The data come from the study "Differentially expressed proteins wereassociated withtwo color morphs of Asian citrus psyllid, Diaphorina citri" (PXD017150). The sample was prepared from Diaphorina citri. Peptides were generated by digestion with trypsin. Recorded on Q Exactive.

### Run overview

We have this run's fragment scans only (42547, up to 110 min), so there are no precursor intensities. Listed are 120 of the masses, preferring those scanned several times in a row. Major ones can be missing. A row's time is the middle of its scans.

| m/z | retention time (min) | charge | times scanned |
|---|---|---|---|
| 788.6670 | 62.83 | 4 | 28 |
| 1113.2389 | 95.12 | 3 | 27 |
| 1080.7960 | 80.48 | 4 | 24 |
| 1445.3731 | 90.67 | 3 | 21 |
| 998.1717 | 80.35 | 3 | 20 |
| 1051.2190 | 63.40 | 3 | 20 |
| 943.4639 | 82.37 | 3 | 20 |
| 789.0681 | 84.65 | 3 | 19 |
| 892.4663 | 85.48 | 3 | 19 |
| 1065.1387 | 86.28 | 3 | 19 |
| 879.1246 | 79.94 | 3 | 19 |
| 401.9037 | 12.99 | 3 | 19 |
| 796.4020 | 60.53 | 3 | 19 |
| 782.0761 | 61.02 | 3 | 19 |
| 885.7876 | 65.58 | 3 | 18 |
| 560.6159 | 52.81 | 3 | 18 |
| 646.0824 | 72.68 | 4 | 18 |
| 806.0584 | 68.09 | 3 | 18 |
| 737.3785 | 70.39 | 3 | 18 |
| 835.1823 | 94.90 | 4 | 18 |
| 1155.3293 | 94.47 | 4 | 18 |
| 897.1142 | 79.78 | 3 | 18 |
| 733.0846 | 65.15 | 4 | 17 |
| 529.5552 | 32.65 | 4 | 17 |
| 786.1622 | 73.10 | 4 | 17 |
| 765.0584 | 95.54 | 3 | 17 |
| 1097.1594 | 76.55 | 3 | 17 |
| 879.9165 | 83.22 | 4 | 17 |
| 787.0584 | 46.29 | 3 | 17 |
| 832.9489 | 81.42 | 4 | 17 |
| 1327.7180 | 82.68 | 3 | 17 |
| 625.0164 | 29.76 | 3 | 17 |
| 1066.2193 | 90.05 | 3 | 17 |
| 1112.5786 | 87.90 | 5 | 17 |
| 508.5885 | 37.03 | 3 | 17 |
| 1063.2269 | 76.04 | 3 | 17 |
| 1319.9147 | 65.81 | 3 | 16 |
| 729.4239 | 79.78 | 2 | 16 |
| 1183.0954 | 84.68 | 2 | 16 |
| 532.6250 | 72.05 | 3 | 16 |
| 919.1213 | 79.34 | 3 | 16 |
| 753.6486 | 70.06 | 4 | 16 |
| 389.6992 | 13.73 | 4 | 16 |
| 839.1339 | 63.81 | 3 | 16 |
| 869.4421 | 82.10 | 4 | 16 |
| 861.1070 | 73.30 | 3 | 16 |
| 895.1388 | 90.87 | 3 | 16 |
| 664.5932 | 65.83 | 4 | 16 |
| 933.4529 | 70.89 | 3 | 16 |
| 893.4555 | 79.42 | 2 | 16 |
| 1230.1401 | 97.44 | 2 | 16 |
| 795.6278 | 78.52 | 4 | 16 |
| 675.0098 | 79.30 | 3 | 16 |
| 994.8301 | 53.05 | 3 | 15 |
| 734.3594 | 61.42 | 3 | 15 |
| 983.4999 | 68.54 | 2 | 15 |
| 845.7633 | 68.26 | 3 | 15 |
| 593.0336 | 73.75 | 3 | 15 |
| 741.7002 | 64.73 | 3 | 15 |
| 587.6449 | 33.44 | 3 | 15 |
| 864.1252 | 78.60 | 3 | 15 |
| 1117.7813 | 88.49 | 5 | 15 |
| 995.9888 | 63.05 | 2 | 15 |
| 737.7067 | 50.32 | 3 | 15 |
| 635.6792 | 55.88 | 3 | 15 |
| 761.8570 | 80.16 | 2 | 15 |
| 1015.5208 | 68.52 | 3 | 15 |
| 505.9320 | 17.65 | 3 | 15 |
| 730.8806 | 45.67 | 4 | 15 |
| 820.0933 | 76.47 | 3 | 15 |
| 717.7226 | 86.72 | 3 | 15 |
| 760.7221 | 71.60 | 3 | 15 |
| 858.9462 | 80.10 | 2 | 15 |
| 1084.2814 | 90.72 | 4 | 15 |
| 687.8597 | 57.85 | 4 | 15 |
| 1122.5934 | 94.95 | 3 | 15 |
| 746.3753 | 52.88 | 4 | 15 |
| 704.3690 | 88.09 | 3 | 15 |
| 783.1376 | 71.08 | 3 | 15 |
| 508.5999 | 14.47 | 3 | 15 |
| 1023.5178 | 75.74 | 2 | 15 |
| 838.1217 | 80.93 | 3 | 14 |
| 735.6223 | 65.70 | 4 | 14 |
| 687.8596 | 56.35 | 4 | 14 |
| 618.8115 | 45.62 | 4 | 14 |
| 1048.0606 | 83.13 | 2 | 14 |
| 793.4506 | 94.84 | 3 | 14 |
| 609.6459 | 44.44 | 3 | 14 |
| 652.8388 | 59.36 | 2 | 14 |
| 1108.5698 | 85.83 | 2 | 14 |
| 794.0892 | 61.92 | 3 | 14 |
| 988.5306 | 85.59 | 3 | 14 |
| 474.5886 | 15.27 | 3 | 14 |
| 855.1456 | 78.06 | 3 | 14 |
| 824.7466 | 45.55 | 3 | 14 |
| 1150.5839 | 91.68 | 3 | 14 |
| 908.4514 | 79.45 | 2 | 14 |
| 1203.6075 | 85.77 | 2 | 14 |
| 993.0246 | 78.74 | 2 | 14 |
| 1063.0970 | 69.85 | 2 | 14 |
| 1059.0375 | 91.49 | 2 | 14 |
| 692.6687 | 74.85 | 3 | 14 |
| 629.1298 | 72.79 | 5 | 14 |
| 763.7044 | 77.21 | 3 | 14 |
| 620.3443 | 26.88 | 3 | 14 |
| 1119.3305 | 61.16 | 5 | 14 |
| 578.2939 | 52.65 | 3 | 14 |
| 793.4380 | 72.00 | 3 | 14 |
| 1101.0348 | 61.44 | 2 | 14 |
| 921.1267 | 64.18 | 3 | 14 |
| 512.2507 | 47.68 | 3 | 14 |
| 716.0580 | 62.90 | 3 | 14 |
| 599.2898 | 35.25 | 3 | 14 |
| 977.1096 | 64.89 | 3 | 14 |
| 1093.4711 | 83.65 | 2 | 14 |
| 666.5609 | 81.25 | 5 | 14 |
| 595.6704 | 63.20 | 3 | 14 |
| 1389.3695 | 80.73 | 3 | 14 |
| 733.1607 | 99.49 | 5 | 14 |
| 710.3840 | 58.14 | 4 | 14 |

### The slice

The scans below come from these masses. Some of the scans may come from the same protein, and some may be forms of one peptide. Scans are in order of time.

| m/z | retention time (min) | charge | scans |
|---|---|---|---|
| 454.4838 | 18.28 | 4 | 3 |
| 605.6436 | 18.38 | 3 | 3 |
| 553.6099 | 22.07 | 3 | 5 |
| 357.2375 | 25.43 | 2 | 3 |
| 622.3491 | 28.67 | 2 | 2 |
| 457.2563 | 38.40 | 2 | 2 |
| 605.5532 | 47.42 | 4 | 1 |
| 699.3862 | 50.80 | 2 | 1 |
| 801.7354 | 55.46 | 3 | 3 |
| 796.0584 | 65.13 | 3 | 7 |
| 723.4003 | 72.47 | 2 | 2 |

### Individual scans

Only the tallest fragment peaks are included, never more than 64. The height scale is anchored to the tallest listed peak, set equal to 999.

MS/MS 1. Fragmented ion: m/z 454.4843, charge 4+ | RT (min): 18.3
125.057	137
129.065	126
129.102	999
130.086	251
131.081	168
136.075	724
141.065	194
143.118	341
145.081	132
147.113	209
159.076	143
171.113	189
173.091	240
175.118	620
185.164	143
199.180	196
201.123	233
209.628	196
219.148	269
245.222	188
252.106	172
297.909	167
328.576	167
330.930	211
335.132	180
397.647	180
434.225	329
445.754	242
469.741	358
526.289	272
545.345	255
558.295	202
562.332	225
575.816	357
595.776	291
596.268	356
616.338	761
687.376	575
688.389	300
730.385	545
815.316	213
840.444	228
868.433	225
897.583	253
Annotated peaks: a2 (131.081); immonium Y (136.075); b2-H2O (141.065); b2 (159.076); y1 (175.118); internal GNY (335.132); y7^2 (434.225); y8^2 (469.741); y9^2 (526.289); y10^2 (575.816); y5 (616.338); y6 (730.385)
Possible peptides:
  ASGNYATVIAHNPDTKR [near certain, 99%]
From: Large ribosomal subunit protein uL2 (LOC103514987, A0A1S3DB40)

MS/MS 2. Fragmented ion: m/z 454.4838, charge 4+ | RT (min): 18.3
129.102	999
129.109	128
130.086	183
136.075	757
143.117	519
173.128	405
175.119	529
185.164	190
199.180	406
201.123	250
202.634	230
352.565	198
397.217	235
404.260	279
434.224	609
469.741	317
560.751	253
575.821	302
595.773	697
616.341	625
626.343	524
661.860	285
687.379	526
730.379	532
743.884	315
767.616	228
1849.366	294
Same precursor as scan 1 and at about the same time. Recurring here: scan 1's y1, y5, y6, y7^2, y8^2 and y10^2.
Annotated peaks: immonium Y (136.075); internal TV-CO (173.128); y1 (175.119); internal TV (201.123); y3^2 (202.634); y3 (404.260); y7^2 (434.224); y8^2 (469.741); y10^2 (575.821); y5 (616.341); y11^2 (626.343); y12^2 (661.860); y6 (730.379)
Possible peptides:
  ASGNYATVIAHNPDTKR [near certain, 99%]
From: Large ribosomal subunit protein uL2 (LOC103514987, A0A1S3DB40)

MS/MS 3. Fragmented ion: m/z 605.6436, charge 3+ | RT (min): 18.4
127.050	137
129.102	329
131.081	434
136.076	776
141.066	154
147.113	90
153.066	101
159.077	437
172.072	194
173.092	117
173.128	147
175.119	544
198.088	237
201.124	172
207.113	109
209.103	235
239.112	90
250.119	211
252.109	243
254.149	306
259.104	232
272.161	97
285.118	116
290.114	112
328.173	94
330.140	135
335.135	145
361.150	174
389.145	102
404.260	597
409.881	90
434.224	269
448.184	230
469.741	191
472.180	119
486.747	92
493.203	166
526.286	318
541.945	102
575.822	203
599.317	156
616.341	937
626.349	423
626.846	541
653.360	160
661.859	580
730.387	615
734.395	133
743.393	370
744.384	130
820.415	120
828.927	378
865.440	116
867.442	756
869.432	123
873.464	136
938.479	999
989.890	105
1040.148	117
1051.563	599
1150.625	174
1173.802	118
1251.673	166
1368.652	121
Same neutral mass as scan 1, at another charge and at about the same time. Shared peaks include scan 1's b2, y1, y5, y6, y7^2, y8^2, y9^2 and y10^2.
Annotated peaks: a2 (131.081); immonium Y (136.076); b2-H2O (141.066); b2 (159.077); internal GN (172.072); internal AT (173.092); internal TV-CO (173.128); y1 (175.119); b3-H2O (198.088); internal TV (201.124); internal AH (209.103); internal HN (252.109); internal ATV-H2O (254.149); internal SGN (259.104); internal ATV (272.161); b4 (330.140); internal GNY (335.135); y3 (404.260); y7^2 (434.224); y8^2 (469.741); b5 (493.203); y9^2 (526.286); y10^2 (575.822); y5-NH3 (599.317); y5 (616.341); y11^2 (626.349); y11^2 isotope (626.846); y12^2 (661.859); y6 (730.387); y13-H2O^2 (734.395); y13^2 (743.393); y15-NH3^2 (820.415); y15^2 (828.927); y7 (867.442); y8 (938.479); y9 (1051.563); y10 (1150.625); y11 (1251.673)
Possible peptides:
  ASGNYATVIAHNPDTKR [near certain, 99%]
From: Large ribosomal subunit protein uL2 (LOC103514987, A0A1S3DB40)

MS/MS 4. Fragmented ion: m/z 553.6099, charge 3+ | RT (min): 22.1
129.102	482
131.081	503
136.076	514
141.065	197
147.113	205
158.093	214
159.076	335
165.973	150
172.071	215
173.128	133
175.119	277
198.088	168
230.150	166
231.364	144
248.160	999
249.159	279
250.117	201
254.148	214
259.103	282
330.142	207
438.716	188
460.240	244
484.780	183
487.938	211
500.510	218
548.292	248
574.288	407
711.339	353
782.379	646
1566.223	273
Against scan 2, the neutral mass is about 156.10 Da lighter. Moved by the same mass, divided by the ion's charge: that scan's y3 to 248.160 (y2 here), y5 to 460.240 (y4 here), y6 to 574.288 (y5 here), y11^2 to 548.292 (y10^2 here).
Annotated peaks: y1-H2O (129.102); a2 (131.081); immonium Y (136.076); b2-H2O (141.065); y1 (147.113); b2 (159.076); internal GN (172.071); b3-H2O (198.088); y2-H2O (230.150); y2 (248.160); internal SGN (259.103); b4 (330.142); y4 (460.240); y10^2 (548.292); y5 (574.288); y6 (711.339); y7 (782.379)
Possible peptides:
  ASGNYATVIAHNPDTK [near certain, 99%]
From: Large ribosomal subunit protein uL2 (LOC103514987, A0A1S3DB40)

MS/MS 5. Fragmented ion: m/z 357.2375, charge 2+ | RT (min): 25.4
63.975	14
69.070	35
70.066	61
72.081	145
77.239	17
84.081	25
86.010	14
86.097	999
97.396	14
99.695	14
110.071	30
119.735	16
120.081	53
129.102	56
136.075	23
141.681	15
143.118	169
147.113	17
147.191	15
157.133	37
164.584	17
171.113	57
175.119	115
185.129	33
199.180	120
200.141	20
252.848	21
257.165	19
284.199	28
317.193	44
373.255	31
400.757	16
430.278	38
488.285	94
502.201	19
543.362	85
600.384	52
Annotated peaks: immonium L/I (86.097); a2 (143.118); internal IA-CO (157.133); b2 (171.113); y1 (175.119); internal IA (185.129); b3 (284.199); y3 (317.193); y4 (430.278); y5 (543.362); y6 (600.384)
Possible peptides:
  IGLIAAR [near certain, 99%]
From: Large ribosomal subunit protein uL2 (LOC103514987, A0A1S3DB40)

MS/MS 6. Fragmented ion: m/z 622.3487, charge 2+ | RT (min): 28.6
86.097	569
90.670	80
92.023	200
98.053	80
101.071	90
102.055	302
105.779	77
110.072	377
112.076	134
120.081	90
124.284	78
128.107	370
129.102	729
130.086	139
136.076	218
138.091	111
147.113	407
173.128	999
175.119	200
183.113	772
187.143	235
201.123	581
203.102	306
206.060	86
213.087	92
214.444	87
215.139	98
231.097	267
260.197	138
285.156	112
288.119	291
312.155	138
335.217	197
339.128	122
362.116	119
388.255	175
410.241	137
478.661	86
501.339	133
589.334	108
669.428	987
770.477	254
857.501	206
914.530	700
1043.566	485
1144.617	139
Annotated peaks: immonium L/I (86.097); immonium Q (101.071); immonium E (102.055); y1-H2O (129.102); y1-NH3 (130.086); y1 (147.113); a2 (173.128); b2-H2O (183.113); b2 (201.123); internal TE-CO (203.102); internal TE-H2O (213.087); internal TE (231.097); y2 (260.197); internal TEG (288.119); b3-H2O (312.155); y6^2 (335.217); y3 (388.255); internal PALQ (410.241); y4 (501.339); y6 (669.428); y7 (770.477); y8 (857.501); y9 (914.530); y10 (1043.566); y11 (1144.617)
Possible peptides:
  VTEGSTPALQLK [near certain, 99%]
From: Sulfhydryl oxidase (LOC103519113, A0A3Q0JDK6)

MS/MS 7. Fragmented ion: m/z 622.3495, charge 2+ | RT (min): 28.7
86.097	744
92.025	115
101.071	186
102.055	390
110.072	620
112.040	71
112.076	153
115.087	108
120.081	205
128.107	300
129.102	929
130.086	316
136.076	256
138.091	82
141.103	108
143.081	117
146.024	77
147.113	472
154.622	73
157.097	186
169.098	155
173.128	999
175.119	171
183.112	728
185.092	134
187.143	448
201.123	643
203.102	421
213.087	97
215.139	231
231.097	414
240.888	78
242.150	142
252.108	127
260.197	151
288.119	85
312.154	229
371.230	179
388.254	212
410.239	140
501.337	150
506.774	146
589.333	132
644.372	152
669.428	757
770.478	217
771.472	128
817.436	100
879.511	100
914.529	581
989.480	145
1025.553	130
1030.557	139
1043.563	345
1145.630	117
Same precursor as scan 6 and at about the same time. Shared peaks include scan 6's y1, y2, y3, y4, y6, y7, y9 and y10.
Annotated peaks: immonium L/I (86.097); immonium Q (101.071); immonium E (102.055); y1-H2O (129.102); y1-NH3 (130.086); internal PA-CO (141.103); y1 (147.113); internal PA (169.098); a2 (173.128); b2-H2O (183.112); b2 (201.123); internal TE-CO (203.102); internal TE-H2O (213.087); internal TE (231.097); internal LQ (242.150); y2 (260.197); internal TEG (288.119); b3-H2O (312.154); y3-NH3 (371.230); y3 (388.254); internal PALQ (410.239); y4 (501.337); y6 (669.428); y7 (770.478); y9 (914.529); y10-H2O (1025.553); y10 (1043.563)
Possible peptides:
  VTEGSTPALQLK [near certain, 99%]
From: Sulfhydryl oxidase (LOC103519113, A0A3Q0JDK6)

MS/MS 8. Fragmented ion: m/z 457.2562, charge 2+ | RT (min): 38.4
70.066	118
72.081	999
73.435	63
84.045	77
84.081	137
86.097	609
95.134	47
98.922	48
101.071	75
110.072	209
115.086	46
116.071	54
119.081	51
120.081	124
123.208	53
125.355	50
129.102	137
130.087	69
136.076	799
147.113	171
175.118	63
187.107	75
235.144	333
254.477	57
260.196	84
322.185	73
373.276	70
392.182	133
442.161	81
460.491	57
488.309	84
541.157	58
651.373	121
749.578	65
Annotated peaks: immonium V (72.081); immonium K-NH3 (84.081); immonium L/I (86.097); y1-H2O (129.102); y1-NH3 (130.087); immonium Y (136.076); y1 (147.113); a2 (235.144); y2 (260.196); y3 (373.276); internal YDL (392.182); internal YYD (442.161); y4 (488.309); y5 (651.373)
Possible peptides:
  VYYDLIK [near certain, 99%]
From: 2-oxoglutarate dehydrogenase complex component E1 (LOC103513217, A0A3Q0J1F0)

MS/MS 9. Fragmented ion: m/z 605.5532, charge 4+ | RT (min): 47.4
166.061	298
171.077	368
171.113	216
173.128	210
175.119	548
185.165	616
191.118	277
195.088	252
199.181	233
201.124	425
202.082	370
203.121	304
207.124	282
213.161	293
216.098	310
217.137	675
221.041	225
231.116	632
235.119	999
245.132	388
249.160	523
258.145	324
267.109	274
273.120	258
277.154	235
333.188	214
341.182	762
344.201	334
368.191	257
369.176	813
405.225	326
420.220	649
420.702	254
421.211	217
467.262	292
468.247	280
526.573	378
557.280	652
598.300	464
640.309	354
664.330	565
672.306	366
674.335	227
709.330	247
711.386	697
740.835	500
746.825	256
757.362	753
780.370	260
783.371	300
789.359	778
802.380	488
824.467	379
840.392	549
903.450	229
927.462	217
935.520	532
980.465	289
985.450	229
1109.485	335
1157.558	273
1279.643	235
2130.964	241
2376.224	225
Annotated peaks: y1 (175.119); b2 (216.098); internal SGL (258.145); b3 (273.120); y3 (333.188); internal LVM (344.201); b4-H2O (368.191); b4-NH3 (369.176); internal LPHG (405.225); y4 (420.220); y8^2 (420.702); b5-H2O (467.262); b5-NH3 (468.247); y15^3 (526.573); y5 (557.280); b6-H2O (598.300); y13-CH4SO^2 (640.309); y13^2 (672.306); b7-H2O (711.386); y14^2 (740.835); y15-CH4SO^2 (757.362); y7 (783.371); y15^2 (789.359); b8-H2O (824.467); y8 (840.392)
Possible peptides:
  QSGLVMLLPHGLEGM(ox)GPEHSSAR [near certain, 99%]
From: 2-oxoglutarate dehydrogenase complex component E1 (LOC103513217, A0A3Q0J1F0)

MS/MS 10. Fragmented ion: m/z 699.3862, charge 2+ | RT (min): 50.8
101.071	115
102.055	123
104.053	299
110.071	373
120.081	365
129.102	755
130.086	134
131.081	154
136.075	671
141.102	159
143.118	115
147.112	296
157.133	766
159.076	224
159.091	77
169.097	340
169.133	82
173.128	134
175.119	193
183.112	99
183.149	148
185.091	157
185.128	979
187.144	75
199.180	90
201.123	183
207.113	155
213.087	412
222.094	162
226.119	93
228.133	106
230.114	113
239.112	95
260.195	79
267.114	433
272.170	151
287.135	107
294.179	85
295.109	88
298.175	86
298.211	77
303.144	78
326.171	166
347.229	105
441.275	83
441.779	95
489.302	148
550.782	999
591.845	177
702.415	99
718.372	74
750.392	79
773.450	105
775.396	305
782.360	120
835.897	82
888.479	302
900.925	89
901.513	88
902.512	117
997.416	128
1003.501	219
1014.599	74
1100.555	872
Annotated peaks: y1-H2O (129.102); y1-NH3 (130.086); y1 (147.112); a2 (157.133); b2 (185.128); internal AAS (230.114); y2 (260.195); b3 (298.211); internal IPD (326.171); y3 (347.229); y5 (489.302); y11^2 (550.782); y7 (718.372); y8 (775.396); y9 (888.479); y10 (1003.501); y11 (1100.555)
Possible peptides:
  AIIPDLGNDAASLK [near certain, 99%]
From: Talin-1 isoform X1 (LOC103506485, A0A3Q0ILZ7)

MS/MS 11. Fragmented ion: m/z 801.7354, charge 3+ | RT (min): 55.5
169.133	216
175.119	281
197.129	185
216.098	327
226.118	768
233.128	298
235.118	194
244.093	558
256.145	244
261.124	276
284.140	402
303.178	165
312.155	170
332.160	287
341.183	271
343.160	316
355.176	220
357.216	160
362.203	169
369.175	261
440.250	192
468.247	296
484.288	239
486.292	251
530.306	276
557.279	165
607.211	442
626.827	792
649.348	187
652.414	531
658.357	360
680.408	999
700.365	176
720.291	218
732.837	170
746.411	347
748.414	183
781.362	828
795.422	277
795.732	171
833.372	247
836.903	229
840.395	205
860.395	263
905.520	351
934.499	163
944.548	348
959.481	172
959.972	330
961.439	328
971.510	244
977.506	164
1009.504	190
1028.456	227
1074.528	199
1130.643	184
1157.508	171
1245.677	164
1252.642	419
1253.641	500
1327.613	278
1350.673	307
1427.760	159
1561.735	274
Against scan 9, the neutral mass is about 16.00 Da lighter. Recurring here: that scan's b2, y1, y5 and y8. Moved by the same mass, divided by the ion's charge: scan 9's y14^2 to 732.837, y15^2 to 781.362.
Annotated peaks: y1 (175.119); b2 (216.098); internal SGLV (357.216); b4-NH3 (369.175); b5-NH3 (468.247); y5 (557.279); y14^2 (732.837); y15^2 (781.362); precursor-H2O^3 (795.732); y8 (840.395); y18^2 (959.972); y19^2 (1009.504); y10 (1028.456); y11 (1157.508); y13 (1327.613); y15 (1561.735)
Possible peptides:
  QSGLVMLLPHGLEGMGPEHSSAR [near certain, 99%]
From: 2-oxoglutarate dehydrogenase complex component E1 (LOC103513217, A0A3Q0J1F0)

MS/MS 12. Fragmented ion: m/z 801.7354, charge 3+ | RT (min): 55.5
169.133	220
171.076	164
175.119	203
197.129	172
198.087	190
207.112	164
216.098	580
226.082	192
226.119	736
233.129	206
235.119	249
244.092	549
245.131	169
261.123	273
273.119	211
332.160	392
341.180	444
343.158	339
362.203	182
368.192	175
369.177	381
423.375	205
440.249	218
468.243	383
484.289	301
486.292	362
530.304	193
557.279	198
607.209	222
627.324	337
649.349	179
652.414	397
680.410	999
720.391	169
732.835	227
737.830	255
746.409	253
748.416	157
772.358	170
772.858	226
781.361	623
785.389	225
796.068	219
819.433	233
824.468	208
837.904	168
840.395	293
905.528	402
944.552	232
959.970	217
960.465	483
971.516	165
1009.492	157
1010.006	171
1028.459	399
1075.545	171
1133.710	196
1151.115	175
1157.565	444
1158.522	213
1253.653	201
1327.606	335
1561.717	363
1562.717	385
Same precursor as scan 11 and at about the same time. The peaks in common include that scan's y8, y10, y13, y14^2, y15, y15^2, y18^2 and y19^2.
Annotated peaks: y1 (175.119); b2-H2O (198.087); b2 (216.098); b3 (273.119); b4-H2O (368.192); b4-NH3 (369.177); b5-NH3 (468.243); y5 (557.279); y14^2 (732.835); y15-H2O^2 (772.358); y15-H2O^2 isotope (772.858); y15^2 (781.361); b8-H2O (824.468); y16^2 (837.904); y8 (840.395); y18^2 (959.970); y18^2 isotope (960.465); y19^2 (1009.492); y10 (1028.459); y13 (1327.606); y15 (1561.717); y15 isotope (1562.717)
Possible peptides:
  QSGLVMLLPHGLEGMGPEHSSAR [near certain, 99%]
From: 2-oxoglutarate dehydrogenase complex component E1 (LOC103513217, A0A3Q0J1F0)

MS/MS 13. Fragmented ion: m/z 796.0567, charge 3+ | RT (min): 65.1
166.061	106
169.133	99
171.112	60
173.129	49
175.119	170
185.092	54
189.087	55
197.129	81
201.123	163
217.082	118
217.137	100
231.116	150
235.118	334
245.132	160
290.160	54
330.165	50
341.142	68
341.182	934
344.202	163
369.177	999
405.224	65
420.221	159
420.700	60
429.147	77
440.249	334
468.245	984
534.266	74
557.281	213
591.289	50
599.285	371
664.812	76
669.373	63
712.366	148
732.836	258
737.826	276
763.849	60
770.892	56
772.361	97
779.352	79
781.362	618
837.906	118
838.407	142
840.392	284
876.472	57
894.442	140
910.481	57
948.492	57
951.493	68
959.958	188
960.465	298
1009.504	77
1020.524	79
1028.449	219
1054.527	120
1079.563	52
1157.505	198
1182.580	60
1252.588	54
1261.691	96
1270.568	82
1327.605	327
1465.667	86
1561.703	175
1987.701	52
Relative to scan 11, this peptide measures about 17.04 Da lighter. Recurring here: scan 11's y10, y11, y13, y14^2, y15, y15^2, y18^2 and y19^2.
Annotated peaks: internal GL (171.112); y1 (175.119); internal ML-CO (217.137); internal VM (231.116); internal PH (235.118); internal ML (245.132); a4 (341.182); internal LVM (344.202); b4 (369.177); internal LPHG (405.224); y4 (420.221); y8^2 (420.700); a5 (440.249); b5 (468.245); internal PHGLE (534.266); y5 (557.281); internal PHGLEG (591.289); b6 (599.285); b7 (712.366); y14^2 (732.836); y15-H2O^2 (772.361); y15^2 (781.362); y16^2 (837.906); y16^2 isotope (838.407); y8 (840.392); y17^2 (894.442); y18^2 (959.958); y18^2 isotope (960.465); y19^2 (1009.504); y10 (1028.449); y11 (1157.505); y12-H2O (1252.588); y12 (1270.568); y13 (1327.605); y15 (1561.703)
Possible peptides:
  (pyro)-QSGLVMLLPHGLEGMGPEHSSAR [near certain, 99%]
From: 2-oxoglutarate dehydrogenase complex component E1 (LOC103513217, A0A3Q0J1F0)

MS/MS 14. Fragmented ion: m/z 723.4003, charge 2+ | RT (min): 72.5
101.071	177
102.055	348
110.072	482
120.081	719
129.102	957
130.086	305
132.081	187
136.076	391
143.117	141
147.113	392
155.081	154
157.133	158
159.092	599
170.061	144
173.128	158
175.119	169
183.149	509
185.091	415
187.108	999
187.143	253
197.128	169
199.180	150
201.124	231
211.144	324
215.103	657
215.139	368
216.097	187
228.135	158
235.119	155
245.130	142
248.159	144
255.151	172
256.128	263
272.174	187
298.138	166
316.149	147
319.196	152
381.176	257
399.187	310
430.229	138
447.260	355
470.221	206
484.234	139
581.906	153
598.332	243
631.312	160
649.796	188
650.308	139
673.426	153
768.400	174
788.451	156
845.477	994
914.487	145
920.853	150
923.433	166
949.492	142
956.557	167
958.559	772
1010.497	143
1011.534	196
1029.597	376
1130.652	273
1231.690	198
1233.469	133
Annotated peaks: immonium Q (101.071); y1-H2O (129.102); y1-NH3 (130.086); y1 (147.113); a2 (187.108); b2 (215.103); y2 (248.159); b3-H2O (298.138); b3 (316.149); y3 (319.196); b4-H2O (399.187); y4-NH3 (430.229); y4 (447.260); b5-H2O (470.221); y6 (673.426); y7 (788.451); y8 (845.477); y9 (958.559); y10 (1029.597); y11 (1130.652); y12 (1231.690)
Possible peptides:
  DVTTALGDLIQATK [near certain, 99%]
From: Talin-1 isoform X1 (LOC103506485, A0A3Q0ILZ7)

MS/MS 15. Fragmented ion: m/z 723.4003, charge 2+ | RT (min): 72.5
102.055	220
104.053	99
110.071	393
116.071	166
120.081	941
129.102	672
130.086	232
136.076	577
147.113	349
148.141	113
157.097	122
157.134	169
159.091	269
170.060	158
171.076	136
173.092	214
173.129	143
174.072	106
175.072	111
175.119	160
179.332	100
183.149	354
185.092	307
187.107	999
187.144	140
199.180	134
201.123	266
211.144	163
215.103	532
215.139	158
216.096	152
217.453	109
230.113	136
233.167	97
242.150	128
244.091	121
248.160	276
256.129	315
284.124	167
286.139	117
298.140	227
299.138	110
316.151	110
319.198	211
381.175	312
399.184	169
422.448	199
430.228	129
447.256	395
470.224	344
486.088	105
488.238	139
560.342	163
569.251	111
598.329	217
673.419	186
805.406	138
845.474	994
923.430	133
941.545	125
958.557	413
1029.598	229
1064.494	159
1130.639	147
The same precursor as scan 14 and at about the same time. The peaks in common include that scan's y2, y3, y4, y6, y8, y9, y10 and y11.
Annotated peaks: y1-H2O (129.102); y1-NH3 (130.086); y1 (147.113); internal TA (173.092); internal VT-CO (173.129); a2 (187.107); internal VT (201.123); b2 (215.103); internal IQ (242.150); y2 (248.160); internal LGD (286.139); b3-H2O (298.140); b3 (316.151); y3 (319.198); b4-H2O (399.184); y4-NH3 (430.228); y4 (447.256); b5-H2O (470.224); b5 (488.238); y5 (560.342); y6 (673.419); y8 (845.474); y9 (958.557); y10 (1029.598); y11 (1130.639)
Possible peptides:
  DVTTALGDLIQATK [near certain, 99%]
From: Talin-1 isoform X1 (LOC103506485, A0A3Q0ILZ7)

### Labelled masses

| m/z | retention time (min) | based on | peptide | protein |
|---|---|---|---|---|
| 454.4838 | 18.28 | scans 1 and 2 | ASGNYATVIAHNPDTKR | Large ribosomal subunit protein uL2 (A0A1S3DB40) |
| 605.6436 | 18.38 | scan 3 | ASGNYATVIAHNPDTKR | Large ribosomal subunit protein uL2 (A0A1S3DB40) |
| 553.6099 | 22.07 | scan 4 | ASGNYATVIAHNPDTK | Large ribosomal subunit protein uL2 (A0A1S3DB40) |
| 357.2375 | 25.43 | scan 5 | IGLIAAR | Large ribosomal subunit protein uL2 (A0A1S3DB40) |
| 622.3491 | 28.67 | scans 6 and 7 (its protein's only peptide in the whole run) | VTEGSTPALQLK | Sulfhydryl oxidase (A0A3Q0JDK6) (rests on one peptide) |
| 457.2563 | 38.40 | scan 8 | VYYDLIK | 2-oxoglutarate dehydrogenase complex component E1 (A0A3Q0J1F0) |
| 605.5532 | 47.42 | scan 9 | QSGLVMLLPHGLEGM(ox)GPEHSSAR | 2-oxoglutarate dehydrogenase complex component E1 (A0A3Q0J1F0) |
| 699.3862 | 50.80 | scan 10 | AIIPDLGNDAASLK | Talin-1 isoform X1 (A0A3Q0ILZ7) |
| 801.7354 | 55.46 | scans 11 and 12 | QSGLVMLLPHGLEGMGPEHSSAR | 2-oxoglutarate dehydrogenase complex component E1 (A0A3Q0J1F0) |
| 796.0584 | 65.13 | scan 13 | (pyro)-QSGLVMLLPHGLEGMGPEHSSAR | 2-oxoglutarate dehydrogenase complex component E1 (A0A3Q0J1F0) |
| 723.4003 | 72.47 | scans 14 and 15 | DVTTALGDLIQATK | Talin-1 isoform X1 (A0A3Q0ILZ7) |

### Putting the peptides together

- Scans 1, 2, 3, 4 and 5: 3 peptides of Large ribosomal subunit protein uL2 (LOC103514987, A0A1S3DB40). These scans cover residues 129-145 and 235-241 of its 257 residues.
- Scans 8, 9, 11, 12 and 13: 2 peptides of 2-oxoglutarate dehydrogenase complex component E1 (LOC103513217, A0A3Q0J1F0). These scans cover residues 781-803 and 916-922 of its 1004 residues.
- Scans 10, 14 and 15: 2 peptides of Talin-1 isoform X1 (LOC103506485, A0A3Q0ILZ7). These scans cover residues 534-547 and 1814-1827 of its 2288 residues.